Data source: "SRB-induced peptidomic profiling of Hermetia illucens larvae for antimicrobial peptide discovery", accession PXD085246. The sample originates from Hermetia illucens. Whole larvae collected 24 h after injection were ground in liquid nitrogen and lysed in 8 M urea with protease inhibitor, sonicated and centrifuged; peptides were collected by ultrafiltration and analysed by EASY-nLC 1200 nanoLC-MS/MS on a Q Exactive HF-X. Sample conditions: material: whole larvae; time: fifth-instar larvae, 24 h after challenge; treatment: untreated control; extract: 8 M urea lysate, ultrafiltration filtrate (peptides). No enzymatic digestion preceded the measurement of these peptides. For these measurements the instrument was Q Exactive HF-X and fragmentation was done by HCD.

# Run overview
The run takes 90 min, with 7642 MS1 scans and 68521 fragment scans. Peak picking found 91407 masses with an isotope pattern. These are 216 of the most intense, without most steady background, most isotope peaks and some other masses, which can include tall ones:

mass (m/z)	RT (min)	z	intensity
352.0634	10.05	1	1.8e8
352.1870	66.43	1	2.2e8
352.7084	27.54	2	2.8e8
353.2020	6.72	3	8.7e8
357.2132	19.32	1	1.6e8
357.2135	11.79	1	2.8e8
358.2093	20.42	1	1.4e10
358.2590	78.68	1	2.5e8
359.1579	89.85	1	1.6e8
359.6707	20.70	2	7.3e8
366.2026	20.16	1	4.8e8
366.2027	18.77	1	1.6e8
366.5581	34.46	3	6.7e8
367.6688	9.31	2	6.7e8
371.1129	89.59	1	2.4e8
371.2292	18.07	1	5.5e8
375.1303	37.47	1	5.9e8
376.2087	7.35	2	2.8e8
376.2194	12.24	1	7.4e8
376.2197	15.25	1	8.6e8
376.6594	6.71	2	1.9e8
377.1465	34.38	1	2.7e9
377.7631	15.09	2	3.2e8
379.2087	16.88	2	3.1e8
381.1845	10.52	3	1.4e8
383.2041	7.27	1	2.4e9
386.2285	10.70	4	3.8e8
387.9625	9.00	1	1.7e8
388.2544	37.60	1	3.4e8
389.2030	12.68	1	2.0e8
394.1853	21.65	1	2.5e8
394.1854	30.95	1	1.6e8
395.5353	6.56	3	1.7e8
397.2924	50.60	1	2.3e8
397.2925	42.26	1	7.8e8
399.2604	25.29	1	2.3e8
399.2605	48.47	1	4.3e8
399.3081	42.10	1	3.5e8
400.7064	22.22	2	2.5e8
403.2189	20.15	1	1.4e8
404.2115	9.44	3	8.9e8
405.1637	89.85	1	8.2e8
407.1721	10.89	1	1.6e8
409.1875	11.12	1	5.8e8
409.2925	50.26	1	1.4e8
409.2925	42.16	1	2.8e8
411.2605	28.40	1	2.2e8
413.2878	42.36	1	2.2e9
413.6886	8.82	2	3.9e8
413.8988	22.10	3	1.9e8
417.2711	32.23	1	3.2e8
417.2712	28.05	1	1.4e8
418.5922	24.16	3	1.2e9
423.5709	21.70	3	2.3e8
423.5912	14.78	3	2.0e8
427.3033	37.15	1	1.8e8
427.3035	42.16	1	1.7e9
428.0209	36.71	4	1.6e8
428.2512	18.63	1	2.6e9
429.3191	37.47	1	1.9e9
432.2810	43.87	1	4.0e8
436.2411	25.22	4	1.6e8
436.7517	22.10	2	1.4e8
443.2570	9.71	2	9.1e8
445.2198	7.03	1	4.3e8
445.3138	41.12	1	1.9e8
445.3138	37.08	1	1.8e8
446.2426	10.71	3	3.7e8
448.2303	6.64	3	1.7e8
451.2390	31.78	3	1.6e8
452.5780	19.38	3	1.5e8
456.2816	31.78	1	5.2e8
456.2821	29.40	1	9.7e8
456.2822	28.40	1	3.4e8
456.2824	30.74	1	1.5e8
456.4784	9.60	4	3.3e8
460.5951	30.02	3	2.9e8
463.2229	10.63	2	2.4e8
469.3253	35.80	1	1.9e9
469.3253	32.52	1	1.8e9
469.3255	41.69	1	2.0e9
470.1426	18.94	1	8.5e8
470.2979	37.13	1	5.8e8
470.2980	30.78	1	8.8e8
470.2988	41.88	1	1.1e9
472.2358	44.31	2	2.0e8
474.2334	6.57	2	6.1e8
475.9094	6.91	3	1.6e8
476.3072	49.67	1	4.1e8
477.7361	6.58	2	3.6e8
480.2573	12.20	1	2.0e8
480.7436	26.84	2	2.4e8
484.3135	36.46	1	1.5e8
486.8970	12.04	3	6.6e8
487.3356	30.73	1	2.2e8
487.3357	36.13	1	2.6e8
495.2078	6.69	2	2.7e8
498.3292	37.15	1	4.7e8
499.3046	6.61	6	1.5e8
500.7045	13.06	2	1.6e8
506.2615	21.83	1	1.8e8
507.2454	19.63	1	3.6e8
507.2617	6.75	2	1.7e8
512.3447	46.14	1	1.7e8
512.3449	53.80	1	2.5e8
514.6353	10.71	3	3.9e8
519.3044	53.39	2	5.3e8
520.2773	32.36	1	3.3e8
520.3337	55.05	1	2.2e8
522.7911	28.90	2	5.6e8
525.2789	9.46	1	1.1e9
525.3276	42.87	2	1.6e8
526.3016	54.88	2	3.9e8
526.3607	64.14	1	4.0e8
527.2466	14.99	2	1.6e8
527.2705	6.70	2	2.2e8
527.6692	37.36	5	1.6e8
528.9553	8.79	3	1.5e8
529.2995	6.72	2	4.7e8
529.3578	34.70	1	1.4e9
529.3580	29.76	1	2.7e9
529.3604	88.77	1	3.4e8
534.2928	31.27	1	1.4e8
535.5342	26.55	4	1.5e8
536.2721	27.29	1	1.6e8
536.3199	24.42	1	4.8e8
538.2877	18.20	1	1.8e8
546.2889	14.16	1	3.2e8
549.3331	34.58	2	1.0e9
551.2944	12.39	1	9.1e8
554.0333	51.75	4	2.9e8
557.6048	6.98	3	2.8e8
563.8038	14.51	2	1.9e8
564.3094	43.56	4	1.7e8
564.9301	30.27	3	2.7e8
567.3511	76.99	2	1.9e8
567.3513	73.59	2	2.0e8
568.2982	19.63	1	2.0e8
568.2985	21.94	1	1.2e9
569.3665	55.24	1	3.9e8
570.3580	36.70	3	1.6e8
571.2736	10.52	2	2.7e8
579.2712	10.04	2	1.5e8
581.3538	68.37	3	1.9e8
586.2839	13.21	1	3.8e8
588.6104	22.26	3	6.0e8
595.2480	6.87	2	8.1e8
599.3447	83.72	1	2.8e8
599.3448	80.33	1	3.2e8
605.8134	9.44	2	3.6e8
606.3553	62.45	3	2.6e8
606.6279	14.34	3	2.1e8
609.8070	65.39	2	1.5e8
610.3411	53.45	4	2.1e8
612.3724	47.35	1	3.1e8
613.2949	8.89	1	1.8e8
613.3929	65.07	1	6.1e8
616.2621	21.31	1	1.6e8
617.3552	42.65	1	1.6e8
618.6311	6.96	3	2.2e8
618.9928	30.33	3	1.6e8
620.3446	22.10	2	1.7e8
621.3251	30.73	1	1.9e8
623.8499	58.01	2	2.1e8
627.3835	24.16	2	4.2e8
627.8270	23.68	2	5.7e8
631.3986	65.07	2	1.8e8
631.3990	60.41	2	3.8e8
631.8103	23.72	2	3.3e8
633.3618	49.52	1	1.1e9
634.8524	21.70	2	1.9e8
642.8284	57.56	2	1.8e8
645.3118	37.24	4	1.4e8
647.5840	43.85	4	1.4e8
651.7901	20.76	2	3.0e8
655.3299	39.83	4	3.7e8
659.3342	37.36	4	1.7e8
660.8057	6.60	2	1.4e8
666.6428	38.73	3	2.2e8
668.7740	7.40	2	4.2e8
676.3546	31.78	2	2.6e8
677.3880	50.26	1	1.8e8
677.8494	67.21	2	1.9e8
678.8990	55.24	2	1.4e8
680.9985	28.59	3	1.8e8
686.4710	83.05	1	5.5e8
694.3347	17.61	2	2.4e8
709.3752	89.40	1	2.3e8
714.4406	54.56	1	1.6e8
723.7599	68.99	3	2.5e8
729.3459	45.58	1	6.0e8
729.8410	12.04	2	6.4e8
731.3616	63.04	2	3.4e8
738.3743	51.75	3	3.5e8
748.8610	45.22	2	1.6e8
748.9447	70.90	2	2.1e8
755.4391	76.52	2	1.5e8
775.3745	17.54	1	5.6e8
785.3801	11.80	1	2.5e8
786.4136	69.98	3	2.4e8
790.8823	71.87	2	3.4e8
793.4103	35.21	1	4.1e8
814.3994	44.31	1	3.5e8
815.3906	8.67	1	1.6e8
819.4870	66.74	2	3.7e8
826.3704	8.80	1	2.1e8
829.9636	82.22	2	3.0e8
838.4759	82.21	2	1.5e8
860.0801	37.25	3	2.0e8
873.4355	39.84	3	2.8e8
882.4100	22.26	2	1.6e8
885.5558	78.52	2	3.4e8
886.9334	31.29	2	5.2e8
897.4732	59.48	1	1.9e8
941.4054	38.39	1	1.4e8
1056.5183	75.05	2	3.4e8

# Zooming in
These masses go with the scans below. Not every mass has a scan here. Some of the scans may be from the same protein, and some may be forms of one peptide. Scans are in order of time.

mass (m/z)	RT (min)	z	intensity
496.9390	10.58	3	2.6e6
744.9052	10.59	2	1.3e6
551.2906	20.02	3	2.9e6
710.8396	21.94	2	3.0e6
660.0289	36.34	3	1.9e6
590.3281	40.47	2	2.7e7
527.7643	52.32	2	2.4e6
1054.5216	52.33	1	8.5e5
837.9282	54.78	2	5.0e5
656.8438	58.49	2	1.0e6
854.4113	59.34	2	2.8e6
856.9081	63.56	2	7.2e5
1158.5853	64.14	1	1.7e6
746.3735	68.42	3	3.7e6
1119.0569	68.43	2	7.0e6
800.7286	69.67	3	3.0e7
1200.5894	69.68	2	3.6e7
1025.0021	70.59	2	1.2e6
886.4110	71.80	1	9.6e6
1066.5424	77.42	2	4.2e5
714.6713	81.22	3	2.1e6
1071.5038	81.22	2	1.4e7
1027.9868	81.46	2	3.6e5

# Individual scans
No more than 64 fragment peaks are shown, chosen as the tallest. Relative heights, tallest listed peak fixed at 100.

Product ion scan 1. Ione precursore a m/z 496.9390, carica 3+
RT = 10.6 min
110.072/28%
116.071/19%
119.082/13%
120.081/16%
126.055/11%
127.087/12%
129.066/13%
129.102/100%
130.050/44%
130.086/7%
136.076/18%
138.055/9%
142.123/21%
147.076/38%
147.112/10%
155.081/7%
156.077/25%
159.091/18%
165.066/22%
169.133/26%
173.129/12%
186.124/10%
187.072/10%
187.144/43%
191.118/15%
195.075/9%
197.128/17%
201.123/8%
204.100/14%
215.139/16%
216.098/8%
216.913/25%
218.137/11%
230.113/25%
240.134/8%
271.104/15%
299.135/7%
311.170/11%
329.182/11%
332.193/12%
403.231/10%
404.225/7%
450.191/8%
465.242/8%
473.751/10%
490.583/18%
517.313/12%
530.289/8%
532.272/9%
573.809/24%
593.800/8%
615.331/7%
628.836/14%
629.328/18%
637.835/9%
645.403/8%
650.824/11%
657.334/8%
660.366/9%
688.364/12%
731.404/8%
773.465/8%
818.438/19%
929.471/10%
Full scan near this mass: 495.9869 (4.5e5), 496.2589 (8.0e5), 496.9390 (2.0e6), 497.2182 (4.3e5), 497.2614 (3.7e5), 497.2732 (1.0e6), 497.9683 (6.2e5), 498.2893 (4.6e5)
Possible sequences: {"ITQSLQSAKEAKGQ": "99%"}
Source protein: Eukaryotic translation initiation factor 3 subunit H (HERILL_LOCUS2431, A0A7R8UE97)
Fragment ions: y1-H2O = 129.07, y1-NH3 = 130.05, y1 = 147.08, y2-NH3 = 187.07, a2 = 187.14, b2-H2O = 197.13, y2 = 204.10, b2 = 215.14, internal-QSL-H2O = 311.17, internal-QSL = 329.18, y3 = 332.19, y4 = 403.23, y9-NH3(2+) = 465.24, y9(2+) = 473.75, y10(2+) = 530.29, y5 = 532.27, y11(2+) = 573.81, y12-H2O(2+) = 628.84, y12-NH3(2+) = 629.33, y12(2+) = 637.84, y6 = 660.37, y13(2+) = 688.36, y7 = 731.40, y8 = 818.44, y9-NH3 = 929.47

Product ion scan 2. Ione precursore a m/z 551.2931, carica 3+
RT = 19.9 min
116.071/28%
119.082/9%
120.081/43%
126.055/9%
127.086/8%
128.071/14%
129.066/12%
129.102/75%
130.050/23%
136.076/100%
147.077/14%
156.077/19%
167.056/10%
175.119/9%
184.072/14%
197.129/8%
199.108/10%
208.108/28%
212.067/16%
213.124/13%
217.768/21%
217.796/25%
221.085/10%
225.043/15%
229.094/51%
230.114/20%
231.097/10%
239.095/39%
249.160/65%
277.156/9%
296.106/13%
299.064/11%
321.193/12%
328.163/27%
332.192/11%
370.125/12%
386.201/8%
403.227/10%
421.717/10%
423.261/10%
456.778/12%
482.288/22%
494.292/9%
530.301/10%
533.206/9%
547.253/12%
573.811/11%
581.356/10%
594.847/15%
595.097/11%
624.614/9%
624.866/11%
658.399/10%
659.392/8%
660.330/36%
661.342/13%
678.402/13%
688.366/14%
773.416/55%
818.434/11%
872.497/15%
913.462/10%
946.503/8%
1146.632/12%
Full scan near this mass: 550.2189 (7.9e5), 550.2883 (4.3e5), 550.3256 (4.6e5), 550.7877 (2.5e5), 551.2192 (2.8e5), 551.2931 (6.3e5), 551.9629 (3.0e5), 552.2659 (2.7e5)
Against scan 1, the neutral mass is about 163.06 Da heavier. Shared peaks include scan 1's y1, y3, y4, y8, y10(2+), y11(2+) and y13(2+).
Possible sequences: {"YITQSLQSAKEAKGQ": "99%"}
Source protein: Eukaryotic translation initiation factor 3 subunit H (HERILL_LOCUS2431, A0A7R8UE97)
Fragment ions: y1-H2O = 129.07, y1-NH3 = 130.05, immonium Y = 136.08, y1 = 147.08, a2 = 249.16, b2 = 277.16, y3 = 332.19, y4-NH3 = 386.20, y4 = 403.23, y10(2+) = 530.30, y11(2+) = 573.81, y13(2+) = 688.37, y8 = 818.43, y9 = 946.50, y11 = 1146.63

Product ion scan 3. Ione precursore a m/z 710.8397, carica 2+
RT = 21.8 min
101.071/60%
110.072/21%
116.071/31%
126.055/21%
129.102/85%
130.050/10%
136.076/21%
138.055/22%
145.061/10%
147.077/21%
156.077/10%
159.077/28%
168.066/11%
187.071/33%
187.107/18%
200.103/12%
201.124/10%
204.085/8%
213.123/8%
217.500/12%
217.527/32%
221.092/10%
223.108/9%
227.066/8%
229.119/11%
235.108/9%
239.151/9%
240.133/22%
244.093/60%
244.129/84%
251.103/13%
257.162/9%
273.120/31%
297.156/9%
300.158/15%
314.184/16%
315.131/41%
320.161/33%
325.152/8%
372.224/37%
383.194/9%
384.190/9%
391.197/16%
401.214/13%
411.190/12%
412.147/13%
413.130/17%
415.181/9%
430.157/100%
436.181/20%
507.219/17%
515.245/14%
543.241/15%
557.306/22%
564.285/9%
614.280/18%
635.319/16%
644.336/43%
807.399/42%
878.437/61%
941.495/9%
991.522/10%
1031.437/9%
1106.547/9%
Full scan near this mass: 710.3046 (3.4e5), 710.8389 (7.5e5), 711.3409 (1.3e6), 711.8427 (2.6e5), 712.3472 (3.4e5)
Possible sequences: {"DAQDIAYSGQKPQ": "99%"}
Source protein: Osiris 7 (HERILL_LOCUS8122, A0A7R8UQV1)
Fragment ions: immonium Q = 101.07, y1-NH3 = 130.05, immonium Y = 136.08, internal-SG = 145.06, y1 = 147.08, a2 = 159.08, b2 = 187.07, internal-AQ = 200.10, internal-DI-CO = 201.12, internal-YS-CO = 223.11, internal-DI = 229.12, internal-AY = 235.11, internal-QD = 244.09, y2 = 244.13, internal-YS = 251.10, internal-QK = 257.16, internal-SGQ = 273.12, internal-DIA = 300.16, internal-GQK = 314.18, b3 = 315.13, y3 = 372.22, internal-SGQK = 401.21, b4-H2O = 412.15, b4-NH3 = 413.13, b4 = 430.16, internal-YSGQ = 436.18, a5 = 515.25, b5 = 543.24, y5 = 557.31, b6 = 614.28, y6 = 644.34, y7 = 807.40, y8 = 878.44, y9 = 991.52, b10-H2O = 1031.44, y10 = 1106.55

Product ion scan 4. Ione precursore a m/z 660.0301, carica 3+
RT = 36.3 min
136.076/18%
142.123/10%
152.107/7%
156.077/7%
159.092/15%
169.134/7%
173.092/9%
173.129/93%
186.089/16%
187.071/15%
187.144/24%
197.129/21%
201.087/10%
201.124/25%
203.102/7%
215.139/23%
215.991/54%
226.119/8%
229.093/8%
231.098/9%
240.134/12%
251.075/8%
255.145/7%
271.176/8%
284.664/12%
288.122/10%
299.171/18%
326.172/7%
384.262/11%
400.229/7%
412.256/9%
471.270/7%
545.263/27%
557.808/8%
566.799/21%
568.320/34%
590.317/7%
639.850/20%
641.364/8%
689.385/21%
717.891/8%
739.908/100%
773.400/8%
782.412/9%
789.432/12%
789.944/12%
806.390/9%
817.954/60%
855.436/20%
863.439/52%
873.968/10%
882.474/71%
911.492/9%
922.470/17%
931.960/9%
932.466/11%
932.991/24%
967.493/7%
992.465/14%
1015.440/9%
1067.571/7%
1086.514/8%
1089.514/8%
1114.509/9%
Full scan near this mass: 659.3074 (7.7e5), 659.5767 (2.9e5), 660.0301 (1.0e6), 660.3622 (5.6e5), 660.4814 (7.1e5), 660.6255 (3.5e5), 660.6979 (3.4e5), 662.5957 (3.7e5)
Possible sequences: {"LTEGVTVVRTPGAEPAGAPR": "99%"}
Source protein: Osiris 7 (HERILL_LOCUS8122, A0A7R8UQV1)
Fragment ions: internal-AE-CO = 173.09, internal-VT-CO = 173.13, internal-EG = 187.07, a2 = 187.14, b2-H2O = 197.13, internal-AE = 201.09, internal-VT = 201.12, internal-TE-CO = 203.10, b2 = 215.14, internal-PGA = 226.12, internal-TE = 231.10, y2-NH3 = 255.15, y6(2+) = 284.66, internal-TEG = 288.12, b3-H2O = 326.17, y4 = 400.23, y5 = 471.27, y6 = 568.32, y12(2+) = 590.32, y13(2+) = 639.85, b13(2+) = 641.36, y14(2+) = 689.39, y15(2+) = 739.91, y17(2+) = 817.95, y18-NH3(2+) = 873.97, y18(2+) = 882.47, y10 = 922.47, y19(2+) = 932.99

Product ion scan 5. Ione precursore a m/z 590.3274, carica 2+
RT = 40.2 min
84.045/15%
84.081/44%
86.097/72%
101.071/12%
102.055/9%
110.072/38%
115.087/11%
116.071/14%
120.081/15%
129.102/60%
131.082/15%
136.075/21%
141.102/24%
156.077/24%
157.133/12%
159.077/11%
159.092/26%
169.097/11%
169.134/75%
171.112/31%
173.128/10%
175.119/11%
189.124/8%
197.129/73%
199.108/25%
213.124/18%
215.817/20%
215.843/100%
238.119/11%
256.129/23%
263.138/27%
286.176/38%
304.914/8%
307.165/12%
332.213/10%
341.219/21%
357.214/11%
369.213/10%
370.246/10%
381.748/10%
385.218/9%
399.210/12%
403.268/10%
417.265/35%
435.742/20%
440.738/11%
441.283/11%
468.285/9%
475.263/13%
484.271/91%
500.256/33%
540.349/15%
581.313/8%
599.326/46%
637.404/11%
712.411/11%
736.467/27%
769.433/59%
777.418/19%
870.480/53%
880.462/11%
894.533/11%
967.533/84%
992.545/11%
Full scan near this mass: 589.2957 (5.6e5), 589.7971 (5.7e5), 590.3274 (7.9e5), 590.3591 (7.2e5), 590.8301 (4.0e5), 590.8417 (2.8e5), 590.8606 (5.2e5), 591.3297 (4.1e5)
Possible sequences: {"(+42.01)-AVPTGIVTHSR": "99%"}
Source protein: NADH dehydrogenase [ubiquinone] 1 beta subcomplex subunit 9 (HERILL_LOCUS8807, A0A7R8US35)
Fragment ions: immonium L/I = 86.10, immonium H = 110.07, y1 = 175.12, b2 = 213.12, internal-PTG-H2O = 238.12, internal-PTG = 256.13, internal-PTGI = 369.21, y7(2+) = 385.22, y3 = 399.21, y8(2+) = 435.74, internal-PTGIV = 468.29, y9-H2O(2+) = 475.26, y9(2+) = 484.27, y4 = 500.26, y5 = 599.33, y6 = 712.41, y7 = 769.43, y8 = 870.48, y9 = 967.53

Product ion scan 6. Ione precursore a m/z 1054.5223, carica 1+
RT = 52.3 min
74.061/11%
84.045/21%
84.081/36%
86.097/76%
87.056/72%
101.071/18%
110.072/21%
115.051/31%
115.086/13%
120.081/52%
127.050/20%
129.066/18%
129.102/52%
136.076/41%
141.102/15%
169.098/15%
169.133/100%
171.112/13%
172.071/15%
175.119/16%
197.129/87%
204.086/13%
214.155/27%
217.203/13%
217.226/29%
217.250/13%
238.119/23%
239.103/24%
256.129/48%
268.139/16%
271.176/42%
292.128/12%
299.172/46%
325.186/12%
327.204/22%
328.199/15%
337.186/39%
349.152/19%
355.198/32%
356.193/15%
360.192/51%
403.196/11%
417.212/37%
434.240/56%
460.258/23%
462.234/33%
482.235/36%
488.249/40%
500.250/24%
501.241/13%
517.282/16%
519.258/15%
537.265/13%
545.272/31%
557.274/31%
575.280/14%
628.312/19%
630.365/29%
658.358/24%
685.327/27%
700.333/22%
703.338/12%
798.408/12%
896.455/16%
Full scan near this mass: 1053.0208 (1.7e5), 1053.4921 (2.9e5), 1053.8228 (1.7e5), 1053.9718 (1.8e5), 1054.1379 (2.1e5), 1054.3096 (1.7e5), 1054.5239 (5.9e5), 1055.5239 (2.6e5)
Possible sequences: {"SAPVYGAGLGY": "90%", "SAPVYGQGYL": "5%"}
Source protein: Uncharacterized protein (HERILL_LOCUS4036, A0A7R8UHC3)
Fragment ions, assuming the first: immonium L/I = 86.10, immonium Y = 136.08, y2 = 239.10, b3 = 256.13, internal-YGA = 292.13, internal-GAGL = 299.17, a4 = 327.20, internal-YGAG = 349.15, b4 = 355.20, internal-PVY = 360.19, internal-PVYG = 417.21, internal-PVYGA = 488.25, b5-H2O = 500.25, y6 = 537.27, internal-PVYGAG = 545.27, b6-H2O = 557.27, b6 = 575.28, b7-H2O = 628.31, b8-H2O = 685.33, y7 = 700.33, b8 = 703.34, b9-H2O = 798.41, y9 = 896.46

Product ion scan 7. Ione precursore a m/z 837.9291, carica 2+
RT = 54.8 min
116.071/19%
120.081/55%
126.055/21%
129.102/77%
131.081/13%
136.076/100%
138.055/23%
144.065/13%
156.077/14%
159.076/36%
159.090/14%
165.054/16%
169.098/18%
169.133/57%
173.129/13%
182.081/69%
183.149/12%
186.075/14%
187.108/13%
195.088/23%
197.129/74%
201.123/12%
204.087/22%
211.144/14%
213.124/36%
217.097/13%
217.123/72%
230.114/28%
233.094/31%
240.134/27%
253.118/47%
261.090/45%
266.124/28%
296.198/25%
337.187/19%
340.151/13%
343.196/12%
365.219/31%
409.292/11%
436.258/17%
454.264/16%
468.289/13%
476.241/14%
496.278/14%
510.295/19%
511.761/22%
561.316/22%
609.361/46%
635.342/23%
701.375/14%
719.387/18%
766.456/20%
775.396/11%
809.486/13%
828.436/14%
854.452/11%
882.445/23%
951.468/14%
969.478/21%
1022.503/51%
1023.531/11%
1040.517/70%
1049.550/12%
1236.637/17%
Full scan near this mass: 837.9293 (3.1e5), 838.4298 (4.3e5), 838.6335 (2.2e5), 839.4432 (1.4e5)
Possible sequences: {"GHAPVVSAYSAPVVSAY": "99%"}
Source protein: Uncharacterized protein (HERILL_LOCUS4036, A0A7R8UHC3)
Fragment ions: immonium Y = 136.08, y1 = 182.08, b2 = 195.09, y2 = 253.12, b3 = 266.12, internal-PVV = 296.20, y3 = 340.15, internal-PVVSA = 454.26, b10-H2O(2+) = 476.24, b11-H2O(2+) = 511.76, b6 = 561.32, y6 = 635.34, b8-H2O = 701.38, b8 = 719.39, y8-H2O = 775.40, a9 = 854.45, b9 = 882.45, b10-H2O = 951.47, b10 = 969.48, b11-H2O = 1022.50, b11 = 1040.52, b13 = 1236.64

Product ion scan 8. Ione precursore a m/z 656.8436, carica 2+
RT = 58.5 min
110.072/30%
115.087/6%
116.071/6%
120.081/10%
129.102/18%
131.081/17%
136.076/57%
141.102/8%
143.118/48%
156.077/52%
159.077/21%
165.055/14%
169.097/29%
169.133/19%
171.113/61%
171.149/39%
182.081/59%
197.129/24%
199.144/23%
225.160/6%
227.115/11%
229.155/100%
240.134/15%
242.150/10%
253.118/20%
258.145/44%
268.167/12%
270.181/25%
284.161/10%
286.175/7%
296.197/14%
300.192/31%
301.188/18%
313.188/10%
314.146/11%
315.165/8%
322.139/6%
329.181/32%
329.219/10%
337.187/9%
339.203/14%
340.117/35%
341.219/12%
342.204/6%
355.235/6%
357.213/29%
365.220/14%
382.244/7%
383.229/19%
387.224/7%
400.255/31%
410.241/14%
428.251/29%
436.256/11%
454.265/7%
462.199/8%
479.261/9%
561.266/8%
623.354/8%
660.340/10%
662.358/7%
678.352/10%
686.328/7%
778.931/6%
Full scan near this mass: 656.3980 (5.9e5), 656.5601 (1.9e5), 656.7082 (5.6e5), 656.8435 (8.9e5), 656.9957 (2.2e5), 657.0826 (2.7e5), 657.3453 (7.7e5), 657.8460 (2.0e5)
Against scan 7, this peptide measures about 362.17 Da lighter. The peaks in common include scan 7's y1 and y2. Moved by the same mass: that scan's b6 to 199.14 (b2 here), b8 to 357.21 (b4 here), b11 to 678.35 (b7 here).
Possible sequences: {"VVSAYSAPVVSAY": "99%"}
Source protein: Uncharacterized protein (HERILL_LOCUS4036, A0A7R8UHC3)
Fragment ions: immonium Y = 136.08, a2 = 171.15, y1 = 182.08, b2 = 199.14, internal-VSA-H2O = 240.13, y2 = 253.12, internal-VSA = 258.15, b3-H2O = 268.17, b3 = 286.18, internal-PVV = 296.20, y3-H2O = 322.14, a4 = 329.22, b4-H2O = 339.20, b4 = 357.21, internal-PVVS = 383.23, internal-PVVSA = 454.27, b7-H2O = 660.34, b7 = 678.35

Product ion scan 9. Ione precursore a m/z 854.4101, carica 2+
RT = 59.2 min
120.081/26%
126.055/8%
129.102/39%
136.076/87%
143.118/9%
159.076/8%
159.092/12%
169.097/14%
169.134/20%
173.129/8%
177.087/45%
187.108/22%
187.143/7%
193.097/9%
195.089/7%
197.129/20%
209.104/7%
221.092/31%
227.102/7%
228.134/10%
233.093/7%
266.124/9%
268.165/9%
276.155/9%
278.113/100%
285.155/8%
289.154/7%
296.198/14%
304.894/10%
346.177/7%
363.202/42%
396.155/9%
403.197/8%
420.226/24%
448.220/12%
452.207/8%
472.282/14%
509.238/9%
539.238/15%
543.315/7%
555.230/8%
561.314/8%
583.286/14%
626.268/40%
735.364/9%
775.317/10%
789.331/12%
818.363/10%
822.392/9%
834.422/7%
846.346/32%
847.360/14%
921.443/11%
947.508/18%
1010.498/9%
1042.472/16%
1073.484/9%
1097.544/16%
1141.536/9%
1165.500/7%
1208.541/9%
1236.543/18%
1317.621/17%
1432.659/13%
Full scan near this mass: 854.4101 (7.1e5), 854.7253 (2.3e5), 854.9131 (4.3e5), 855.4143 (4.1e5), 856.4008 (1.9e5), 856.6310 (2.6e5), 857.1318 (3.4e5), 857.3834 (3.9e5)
Possible sequences: {"YGGLGYSSWGHAPVVSA": "99%"}
Source protein: Uncharacterized protein (HERILL_LOCUS4036, A0A7R8UHC3)
Fragment ions: immonium Y = 136.08, y2-H2O = 159.08, immonium W = 159.09, internal-AP = 169.10, internal-PV-CO = 169.13, y2 = 177.09, internal-VS = 187.11, a2 = 193.10, internal-GH = 195.09, internal-PV = 197.13, internal-HA = 209.10, b2 = 221.09, internal-GGL = 228.13, internal-GHA = 266.12, internal-APV = 268.17, y3 = 276.16, b3 = 278.11, internal-GGLG = 285.16, internal-PVV = 296.20, a5 = 420.23, b5 = 448.22, internal-WGHA = 452.21, y5 = 472.28, y6 = 543.32, y15-H2O(2+) = 735.36, y10 = 1010.50, y11 = 1097.54, b11 = 1165.50, a12 = 1208.54, b12 = 1236.54, y13 = 1317.62, b14 = 1432.66

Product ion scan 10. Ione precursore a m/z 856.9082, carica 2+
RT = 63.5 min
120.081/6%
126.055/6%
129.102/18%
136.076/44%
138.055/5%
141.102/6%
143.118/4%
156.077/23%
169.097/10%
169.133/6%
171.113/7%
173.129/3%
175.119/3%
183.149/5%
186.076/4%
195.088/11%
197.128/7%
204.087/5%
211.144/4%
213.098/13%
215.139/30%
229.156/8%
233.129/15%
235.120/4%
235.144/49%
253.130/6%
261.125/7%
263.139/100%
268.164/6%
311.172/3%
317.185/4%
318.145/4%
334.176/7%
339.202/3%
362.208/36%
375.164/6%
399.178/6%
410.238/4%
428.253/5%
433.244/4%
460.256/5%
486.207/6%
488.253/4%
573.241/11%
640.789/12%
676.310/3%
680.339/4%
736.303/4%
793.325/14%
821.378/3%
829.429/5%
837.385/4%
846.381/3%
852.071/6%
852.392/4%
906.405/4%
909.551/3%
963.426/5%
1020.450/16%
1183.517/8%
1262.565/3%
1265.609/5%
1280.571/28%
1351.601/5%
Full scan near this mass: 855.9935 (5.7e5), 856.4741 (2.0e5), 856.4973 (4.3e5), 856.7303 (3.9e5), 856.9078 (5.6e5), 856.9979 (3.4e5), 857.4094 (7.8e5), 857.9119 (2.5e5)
Possible sequences: {"VYVAPYGGLGYSSWGH": "99%"}
Source protein: Uncharacterized protein (HERILL_LOCUS4036, A0A7R8UHC3)
Fragment ions: immonium Y = 136.08, internal-AP-CO = 141.10, internal-VA-CO = 143.12, y1 = 156.08, internal-AP = 169.10, internal-VA = 171.11, y2-H2O = 195.09, y2 = 213.10, internal-PY-CO = 233.13, a2 = 235.14, internal-PY = 261.13, b2 = 263.14, internal-VAP = 268.16, internal-PYG = 318.15, internal-YVA = 334.18, b3 = 362.21, internal-PYGG = 375.16, y3 = 399.18, b4 = 433.24, y4 = 486.21, internal-PYGGL = 488.25, y5 = 573.24, y12(2+) = 640.79, y13(2+) = 676.31, y6 = 736.30, y7 = 793.33, y8 = 906.41, y9 = 963.43, y10 = 1020.45, y11 = 1183.52, y12-H2O = 1262.57, y12 = 1280.57, y13 = 1351.60

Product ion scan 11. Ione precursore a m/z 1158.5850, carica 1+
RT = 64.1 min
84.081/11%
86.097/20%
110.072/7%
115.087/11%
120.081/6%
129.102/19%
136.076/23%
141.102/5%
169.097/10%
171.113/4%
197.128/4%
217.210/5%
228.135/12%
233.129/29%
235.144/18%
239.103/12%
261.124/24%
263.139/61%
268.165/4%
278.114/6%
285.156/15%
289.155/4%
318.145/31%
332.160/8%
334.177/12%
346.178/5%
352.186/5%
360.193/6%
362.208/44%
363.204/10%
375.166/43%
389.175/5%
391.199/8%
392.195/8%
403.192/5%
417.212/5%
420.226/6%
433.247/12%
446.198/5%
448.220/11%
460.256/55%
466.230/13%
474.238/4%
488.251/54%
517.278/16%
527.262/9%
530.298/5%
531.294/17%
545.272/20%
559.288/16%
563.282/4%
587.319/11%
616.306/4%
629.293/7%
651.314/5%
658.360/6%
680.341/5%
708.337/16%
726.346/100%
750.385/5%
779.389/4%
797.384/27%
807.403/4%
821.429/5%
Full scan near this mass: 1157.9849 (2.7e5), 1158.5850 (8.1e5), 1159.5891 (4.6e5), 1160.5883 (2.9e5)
Compared with scan 10, the neutral mass is about 554.22 Da lighter. The peaks in common include that scan's b2, b3 and b4. Moved by the same mass: that scan's y7 to 239.10 (y2 here), y8 to 352.19 (y3 here), y10 to 466.23 (y5 here), y11 to 629.29 (y6 here), y12 to 726.35 (y7 here).
Possible sequences: {"VYVAPYGGLGY": "99%"}
Source protein: Uncharacterized protein (HERILL_LOCUS4036, A0A7R8UHC3)
Fragment ions: immonium L/I = 86.10, immonium Y = 136.08, internal-GGL = 228.14, a2 = 235.14, y2 = 239.10, b2 = 263.14, internal-VAP = 268.17, internal-YGG = 278.11, internal-GGLG = 285.16, internal-PYG = 318.15, internal-APY = 332.16, y3-H2O = 334.18, y3 = 352.19, b3 = 362.21, internal-PYGG = 375.17, y4-H2O = 391.20, b4 = 433.25, y5 = 466.23, internal-PYGGL = 488.25, b5 = 530.30, internal-PYGGLG = 545.27, y6 = 629.29, y7 = 726.35, b7 = 750.39, y8 = 797.38, b8 = 807.40

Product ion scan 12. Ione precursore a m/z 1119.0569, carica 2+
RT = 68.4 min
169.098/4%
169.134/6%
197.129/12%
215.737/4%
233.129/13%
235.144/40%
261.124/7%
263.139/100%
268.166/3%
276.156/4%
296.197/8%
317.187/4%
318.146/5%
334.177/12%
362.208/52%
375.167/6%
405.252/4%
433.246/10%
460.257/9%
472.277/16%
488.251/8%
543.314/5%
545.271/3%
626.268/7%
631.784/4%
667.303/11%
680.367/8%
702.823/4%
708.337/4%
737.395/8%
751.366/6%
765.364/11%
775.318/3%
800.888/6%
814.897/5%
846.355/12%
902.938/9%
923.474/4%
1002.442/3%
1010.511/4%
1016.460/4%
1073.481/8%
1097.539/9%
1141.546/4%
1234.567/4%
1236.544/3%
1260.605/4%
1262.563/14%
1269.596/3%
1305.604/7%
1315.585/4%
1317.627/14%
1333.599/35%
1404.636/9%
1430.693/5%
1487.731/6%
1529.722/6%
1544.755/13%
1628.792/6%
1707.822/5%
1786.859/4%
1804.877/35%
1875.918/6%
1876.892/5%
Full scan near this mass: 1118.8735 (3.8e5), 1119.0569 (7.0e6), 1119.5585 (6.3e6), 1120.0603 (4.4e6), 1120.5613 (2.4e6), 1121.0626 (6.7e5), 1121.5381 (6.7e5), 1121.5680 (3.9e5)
Against scan 10, the neutral mass is about 524.30 Da heavier. The peaks in common include scan 10's b2, b3 and b4. Shifted by that mass: that scan's y2 to 737.40 (y8 here), y3 to 923.47 (y9 here), y4 to 1010.51 (y10 here), y5 to 1097.54 (y11 here), y6 to 1260.61 (y12 here).
Possible sequences: {"VYVAPYGGLGYSSWGHAPVVSA": "99%"}
Source protein: Uncharacterized protein (HERILL_LOCUS4036, A0A7R8UHC3)
Fragment ions: internal-AP = 169.10, internal-PV-CO = 169.13, internal-PV = 197.13, internal-PY-CO = 233.13, a2 = 235.14, internal-PY = 261.12, b2 = 263.14, internal-VAP = 268.17, y3 = 276.16, internal-PVV = 296.20, internal-PYG = 318.15, internal-YVA = 334.18, b3 = 362.21, internal-PYGG = 375.17, a4 = 405.25, b4 = 433.25, y5 = 472.28, internal-PYGGL = 488.25, y6 = 543.31, internal-PYGGLG = 545.27, y8 = 737.40, y18(2+) = 902.94, y9 = 923.47, y10 = 1010.51, y11 = 1097.54, y12 = 1260.61, y13 = 1317.63, y15 = 1487.73, y16 = 1544.76, y17 = 1707.82, y18-H2O = 1786.86, y18 = 1804.88, y19 = 1875.92

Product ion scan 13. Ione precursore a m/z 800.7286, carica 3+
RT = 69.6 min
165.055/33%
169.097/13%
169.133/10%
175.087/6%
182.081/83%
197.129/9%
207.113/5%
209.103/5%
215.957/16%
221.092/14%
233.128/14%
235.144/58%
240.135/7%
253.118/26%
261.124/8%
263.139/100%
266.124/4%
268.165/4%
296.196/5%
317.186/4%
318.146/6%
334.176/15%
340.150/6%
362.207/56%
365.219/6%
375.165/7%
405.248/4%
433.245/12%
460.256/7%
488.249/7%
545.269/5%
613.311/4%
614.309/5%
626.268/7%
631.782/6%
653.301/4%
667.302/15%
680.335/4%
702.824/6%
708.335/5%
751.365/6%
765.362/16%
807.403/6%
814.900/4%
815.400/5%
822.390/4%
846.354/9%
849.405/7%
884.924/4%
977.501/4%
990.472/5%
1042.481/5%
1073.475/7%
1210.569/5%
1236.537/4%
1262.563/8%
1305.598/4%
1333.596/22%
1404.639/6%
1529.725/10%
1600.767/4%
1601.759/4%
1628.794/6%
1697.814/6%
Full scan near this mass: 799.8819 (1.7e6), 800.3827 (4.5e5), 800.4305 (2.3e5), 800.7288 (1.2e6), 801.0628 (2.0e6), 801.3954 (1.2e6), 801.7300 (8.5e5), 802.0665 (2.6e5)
Compared with scan 12, the neutral mass is about 163.06 Da heavier. The peaks in common include that scan's b2, b3 and b4.
Possible sequences: {"VYVAPYGGLGYSSWGHAPVVSAY": "90%"}
Source protein: Uncharacterized protein (HERILL_LOCUS4036, A0A7R8UHC3)
Fragment ions: internal-AP = 169.10, internal-PV-CO = 169.13, y1 = 182.08, internal-PV = 197.13, internal-HA = 209.10, internal-YG = 221.09, internal-PY-CO = 233.13, a2 = 235.14, y2 = 253.12, internal-PY = 261.12, b2 = 263.14, internal-GHA = 266.12, internal-VAP = 268.17, internal-PVV = 296.20, internal-PYG = 318.15, internal-YVA = 334.18, y3 = 340.15, b3 = 362.21, internal-PYGG = 375.17, a4 = 405.25, b4 = 433.25, internal-PYGGL = 488.25, internal-PYGGLG = 545.27, b8 = 807.40, b10 = 977.50

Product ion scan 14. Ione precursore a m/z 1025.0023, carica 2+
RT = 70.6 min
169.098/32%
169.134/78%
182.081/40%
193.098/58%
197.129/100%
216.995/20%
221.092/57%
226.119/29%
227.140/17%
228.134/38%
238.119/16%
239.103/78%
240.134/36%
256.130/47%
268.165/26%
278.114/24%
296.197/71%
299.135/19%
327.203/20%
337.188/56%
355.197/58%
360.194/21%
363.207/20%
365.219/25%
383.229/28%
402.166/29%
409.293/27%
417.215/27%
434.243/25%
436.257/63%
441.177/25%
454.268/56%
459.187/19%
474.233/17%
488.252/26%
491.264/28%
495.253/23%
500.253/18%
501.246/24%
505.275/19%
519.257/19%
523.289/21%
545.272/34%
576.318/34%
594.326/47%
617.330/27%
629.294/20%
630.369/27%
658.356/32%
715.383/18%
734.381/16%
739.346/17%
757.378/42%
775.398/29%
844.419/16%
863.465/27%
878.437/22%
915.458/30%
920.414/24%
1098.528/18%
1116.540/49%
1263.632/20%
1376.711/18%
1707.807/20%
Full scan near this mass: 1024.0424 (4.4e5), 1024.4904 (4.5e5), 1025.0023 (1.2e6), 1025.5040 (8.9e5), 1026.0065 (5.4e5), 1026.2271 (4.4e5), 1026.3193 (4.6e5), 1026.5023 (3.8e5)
Relative to scan 6, the neutral mass is about 994.48 Da heavier. Shared peaks include that scan's b3, b4 and y2.
Possible sequences: {"SAPVVSAYSAPVYGAGLGYGY": "99%"}
Source protein: Uncharacterized protein (HERILL_LOCUS4036, A0A7R8UHC3)
Fragment ions: y1 = 182.08, y2-H2O = 221.09, a3 = 228.13, b3-H2O = 238.12, y2 = 239.10, b3 = 256.13, internal-APV = 268.17, internal-GYG = 278.11, internal-PVV = 296.20, a4 = 327.20, b4-H2O = 337.19, b4 = 355.20, internal-PVY = 360.19, internal-PVVS = 383.23, y3 = 402.17, internal-PVYG = 417.22, b5-H2O = 436.26, y4-H2O = 441.18, b5 = 454.27, y4 = 459.19, internal-PVYGA = 488.25, b6-H2O = 523.29, internal-PVYGAG = 545.27, b7-H2O = 594.33, internal-PVVSAY = 617.33, y6 = 629.29, b8 = 775.40, b9-H2O = 844.42, b10-H2O = 915.46, y9 = 920.41, y11 = 1116.54

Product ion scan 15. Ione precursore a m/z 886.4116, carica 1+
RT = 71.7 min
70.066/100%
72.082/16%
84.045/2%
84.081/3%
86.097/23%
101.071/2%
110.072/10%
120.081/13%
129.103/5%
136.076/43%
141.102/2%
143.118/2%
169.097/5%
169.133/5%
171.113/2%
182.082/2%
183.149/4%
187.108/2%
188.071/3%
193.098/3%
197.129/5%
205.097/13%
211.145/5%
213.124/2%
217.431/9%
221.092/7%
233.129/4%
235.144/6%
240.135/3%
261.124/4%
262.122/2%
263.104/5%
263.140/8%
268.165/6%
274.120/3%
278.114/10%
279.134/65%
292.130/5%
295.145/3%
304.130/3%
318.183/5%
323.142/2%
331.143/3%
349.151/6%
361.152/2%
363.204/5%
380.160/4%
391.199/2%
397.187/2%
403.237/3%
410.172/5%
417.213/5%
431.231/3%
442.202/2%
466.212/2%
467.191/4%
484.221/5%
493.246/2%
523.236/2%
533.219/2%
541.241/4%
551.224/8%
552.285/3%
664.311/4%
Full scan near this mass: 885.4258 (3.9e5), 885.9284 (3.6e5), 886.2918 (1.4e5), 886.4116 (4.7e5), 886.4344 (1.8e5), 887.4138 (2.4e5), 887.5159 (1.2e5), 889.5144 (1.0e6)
Possible sequences: {"SGFGYGLW": "90%"}
Source protein: Uncharacterized protein (HERILL_LOCUS4036, A0A7R8UHC3)
Fragment ions: immonium L/I = 86.10, immonium F = 120.08, immonium Y = 136.08, y1 = 205.10, internal-GYG = 278.11, b3 = 292.13, y2 = 318.18, b4-H2O = 331.14, b4 = 349.15, internal-GYGL = 391.20, b6-H2O = 551.22, b7-H2O = 664.31

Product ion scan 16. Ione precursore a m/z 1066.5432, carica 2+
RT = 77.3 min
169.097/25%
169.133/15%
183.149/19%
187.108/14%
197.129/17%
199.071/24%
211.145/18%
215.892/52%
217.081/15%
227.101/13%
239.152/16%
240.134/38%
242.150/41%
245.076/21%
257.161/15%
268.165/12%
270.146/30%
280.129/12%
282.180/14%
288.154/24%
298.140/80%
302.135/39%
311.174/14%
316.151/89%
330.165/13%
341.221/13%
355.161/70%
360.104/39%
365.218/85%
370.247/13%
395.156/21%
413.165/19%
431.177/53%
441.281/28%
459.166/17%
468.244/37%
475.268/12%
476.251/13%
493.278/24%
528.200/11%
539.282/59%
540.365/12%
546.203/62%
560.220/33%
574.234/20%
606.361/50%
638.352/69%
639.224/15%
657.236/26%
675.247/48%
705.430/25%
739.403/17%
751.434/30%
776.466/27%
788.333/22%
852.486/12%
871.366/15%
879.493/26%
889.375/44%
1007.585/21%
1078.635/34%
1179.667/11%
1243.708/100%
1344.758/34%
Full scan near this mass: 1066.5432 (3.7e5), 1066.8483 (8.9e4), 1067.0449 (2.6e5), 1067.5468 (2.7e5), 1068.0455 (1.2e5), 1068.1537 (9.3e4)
Possible sequences: {"(+42.01)-SSVDEDLTPEQIAVLQKAF": "99%"}
Source protein: EF-hand domain-containing protein (HERILL_LOCUS6467, A0A7R8YS70)
Fragment ions: internal-SV-H2O = 169.10, internal-SV = 187.11, b2-H2O = 199.07, b2 = 217.08, internal-PE = 227.10, internal-QI = 242.15, internal-DE = 245.08, internal-QK = 257.16, a3 = 288.15, b3-H2O = 298.14, internal-SVD = 302.14, b3 = 316.15, internal-DLT = 330.17, internal-VLQ = 341.22, internal-PEQ = 355.16, internal-DED = 360.10, y3 = 365.22, internal-LQK = 370.25, b4-H2O = 413.17, b4 = 431.18, internal-LQKA = 441.28, internal-PEQI = 468.24, y4-H2O = 475.27, y4-NH3 = 476.25, y4 = 493.28, internal-PEQIA = 539.28, b5 = 560.22, y5 = 606.36, internal-PEQIAV = 638.35, b6-H2O = 657.24, b6 = 675.25, y6 = 705.43, y7 = 776.47, b7 = 788.33, b8-H2O = 871.37, b8 = 889.38, y11 = 1243.71, y12 = 1344.76

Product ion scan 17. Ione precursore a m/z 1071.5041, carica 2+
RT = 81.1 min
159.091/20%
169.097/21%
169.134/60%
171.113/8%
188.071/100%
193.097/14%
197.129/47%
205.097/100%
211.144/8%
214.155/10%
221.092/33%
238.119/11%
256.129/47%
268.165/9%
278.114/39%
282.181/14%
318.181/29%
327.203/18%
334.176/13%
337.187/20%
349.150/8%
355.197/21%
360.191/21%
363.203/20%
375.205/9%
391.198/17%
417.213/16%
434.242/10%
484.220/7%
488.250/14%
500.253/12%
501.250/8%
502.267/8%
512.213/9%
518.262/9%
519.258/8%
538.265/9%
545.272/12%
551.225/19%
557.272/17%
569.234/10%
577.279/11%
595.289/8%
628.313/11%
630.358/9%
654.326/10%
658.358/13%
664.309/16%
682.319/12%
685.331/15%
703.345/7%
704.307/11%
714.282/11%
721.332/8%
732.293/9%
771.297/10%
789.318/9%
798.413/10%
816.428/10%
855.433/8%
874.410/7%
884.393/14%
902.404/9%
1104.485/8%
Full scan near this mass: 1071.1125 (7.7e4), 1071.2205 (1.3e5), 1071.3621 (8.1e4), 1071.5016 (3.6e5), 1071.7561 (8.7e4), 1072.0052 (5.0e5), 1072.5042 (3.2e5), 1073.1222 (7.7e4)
Relative to scan 6, the neutral mass is about 1087.48 Da heavier. Shared peaks include scan 6's b3, b4 and b8.
Possible sequences: {"SAPVYGAGLGYGYSGFGYGLW": "99%"}
Source protein: Uncharacterized protein (HERILL_LOCUS4036, A0A7R8UHC3)
Fragment ions: immonium W = 159.09, y1 = 205.10, b3-H2O = 238.12, b3 = 256.13, internal-APV = 268.17, internal-GYG = 278.11, y2 = 318.18, a4 = 327.20, internal-LGY = 334.18, b4-H2O = 337.19, internal-YGAG = 349.15, b4 = 355.20, internal-PVY = 360.19, y3 = 375.21, internal-VYGA = 391.20, internal-PVYG = 417.21, internal-PVYGA = 488.25, b5-H2O = 500.25, b5 = 518.26, y4 = 538.27, internal-PVYGAG = 545.27, b6-H2O = 557.27, y5 = 595.29, b7-H2O = 628.31, b8-H2O = 685.33, b8 = 703.35, b9-H2O = 798.41, b9 = 816.43, b10-H2O = 855.43

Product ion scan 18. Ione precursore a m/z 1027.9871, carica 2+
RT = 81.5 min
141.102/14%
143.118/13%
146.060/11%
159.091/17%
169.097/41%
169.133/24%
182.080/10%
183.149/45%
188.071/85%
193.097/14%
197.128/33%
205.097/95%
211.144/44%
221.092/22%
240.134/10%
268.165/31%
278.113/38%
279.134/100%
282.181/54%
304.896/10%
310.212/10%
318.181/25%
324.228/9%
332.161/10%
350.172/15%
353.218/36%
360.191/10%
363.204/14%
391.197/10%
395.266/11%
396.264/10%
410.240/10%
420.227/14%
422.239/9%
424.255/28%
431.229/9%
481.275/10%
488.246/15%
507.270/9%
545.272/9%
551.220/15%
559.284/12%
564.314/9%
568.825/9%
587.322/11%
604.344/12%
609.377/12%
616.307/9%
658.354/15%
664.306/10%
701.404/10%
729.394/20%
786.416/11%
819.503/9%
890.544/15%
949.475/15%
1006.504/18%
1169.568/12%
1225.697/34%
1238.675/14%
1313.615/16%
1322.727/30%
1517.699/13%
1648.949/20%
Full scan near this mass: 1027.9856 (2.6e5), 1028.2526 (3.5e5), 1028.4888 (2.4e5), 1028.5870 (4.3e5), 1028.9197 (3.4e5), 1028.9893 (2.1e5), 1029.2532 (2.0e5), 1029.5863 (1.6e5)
Relative to scan 17, the neutral mass is about 87.03 Da lighter. The peaks in common include that scan's y1 and y2. Shifted by that mass: that scan's b3 to 169.10 (b2 here), b4 to 268.17 (b3 here), b5 to 431.23 (b4 here), b8 to 616.31 (b7 here), b9 to 729.39 (b8 here).
Possible sequences: {"APVYGAGLGYGYSGFGYGLW": "98%"}
Source protein: Uncharacterized protein (HERILL_LOCUS4036, A0A7R8UHC3)
Fragment ions: a2 = 141.10, immonium W = 159.09, b2 = 169.10, y1 = 205.10, b3 = 268.17, internal-GYG = 278.11, y2 = 318.18, internal-PVY = 360.19, internal-VYGA = 391.20, b4 = 431.23, b5 = 488.25, internal-PVYGAG = 545.27, b6 = 559.28, b7 = 616.31, b8 = 729.39, b9 = 786.42, b10 = 949.48, b11 = 1006.50, b12 = 1169.57, b14 = 1313.62, b16 = 1517.70

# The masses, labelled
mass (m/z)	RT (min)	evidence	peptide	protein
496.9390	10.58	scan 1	ITQSLQSAKEAKGQ	Eukaryotic translation initiation factor 3 subunit H (A0A7R8UE97)
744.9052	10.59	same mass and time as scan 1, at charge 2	ITQSLQSAKEAKGQ	Eukaryotic translation initiation factor 3 subunit H (A0A7R8UE97)
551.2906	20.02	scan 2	YITQSLQSAKEAKGQ	Eukaryotic translation initiation factor 3 subunit H (A0A7R8UE97)
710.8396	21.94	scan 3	DAQDIAYSGQKPQ	Osiris 7 (A0A7R8UQV1)
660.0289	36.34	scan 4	LTEGVTVVRTPGAEPAGAPR	Osiris 7 (A0A7R8UQV1)
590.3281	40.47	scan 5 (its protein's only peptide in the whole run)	(+42.01)-AVPTGIVTHSR	NADH dehydrogenase [ubiquinone] 1 beta subcomplex subunit 9 (A0A7R8US35) (rests on one peptide)
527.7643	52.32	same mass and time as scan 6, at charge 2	SAPVYGAGLGY	Uncharacterized protein (A0A7R8UHC3)
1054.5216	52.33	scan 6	SAPVYGAGLGY	Uncharacterized protein (A0A7R8UHC3)
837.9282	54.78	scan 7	GHAPVVSAYSAPVVSAY	Uncharacterized protein (A0A7R8UHC3)
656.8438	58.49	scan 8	VVSAYSAPVVSAY	Uncharacterized protein (A0A7R8UHC3)
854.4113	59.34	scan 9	YGGLGYSSWGHAPVVSA	Uncharacterized protein (A0A7R8UHC3)
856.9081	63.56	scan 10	VYVAPYGGLGYSSWGH	Uncharacterized protein (A0A7R8UHC3)
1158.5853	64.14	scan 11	VYVAPYGGLGY	Uncharacterized protein (A0A7R8UHC3)
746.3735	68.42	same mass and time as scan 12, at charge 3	VYVAPYGGLGYSSWGHAPVVSA	Uncharacterized protein (A0A7R8UHC3)
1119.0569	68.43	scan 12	VYVAPYGGLGYSSWGHAPVVSA	Uncharacterized protein (A0A7R8UHC3)
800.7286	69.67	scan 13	VYVAPYGGLGYSSWGHAPVVSAY	Uncharacterized protein (A0A7R8UHC3)
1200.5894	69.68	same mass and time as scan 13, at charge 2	VYVAPYGGLGYSSWGHAPVVSAY	Uncharacterized protein (A0A7R8UHC3)
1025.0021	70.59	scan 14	SAPVVSAYSAPVYGAGLGYGY	Uncharacterized protein (A0A7R8UHC3)
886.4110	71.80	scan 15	SGFGYGLW	Uncharacterized protein (A0A7R8UHC3)
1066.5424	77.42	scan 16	(+42.01)-SSVDEDLTPEQIAVLQKAF	EF-hand domain-containing protein (A0A7R8YS70)
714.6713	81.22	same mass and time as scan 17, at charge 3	SAPVYGAGLGYGYSGFGYGLW	Uncharacterized protein (A0A7R8UHC3)
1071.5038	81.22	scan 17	SAPVYGAGLGYGYSGFGYGLW	Uncharacterized protein (A0A7R8UHC3)
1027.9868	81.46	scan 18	APVYGAGLGYGYSGFGYGLW	Uncharacterized protein (A0A7R8UHC3)

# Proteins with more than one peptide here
- Scans 1 and 2: 2 peptides of Eukaryotic translation initiation factor 3 subunit H (HERILL_LOCUS2431, A0A7R8UE97). These scans cover residues 322-336 of its 336 residues.
- Scans 3 and 4: 2 peptides of Osiris 7 (HERILL_LOCUS8122, A0A7R8UQV1). These scans cover residues 75-94 and 271-283 of its 283 residues.
- Scans 6, 7, 8, 9, 10, 11, 12, 13, 14, 15, 17 and 18: 12 peptides of Uncharacterized protein (HERILL_LOCUS4036, A0A7R8UHC3). These scans cover residues 17-68 of its 72 residues.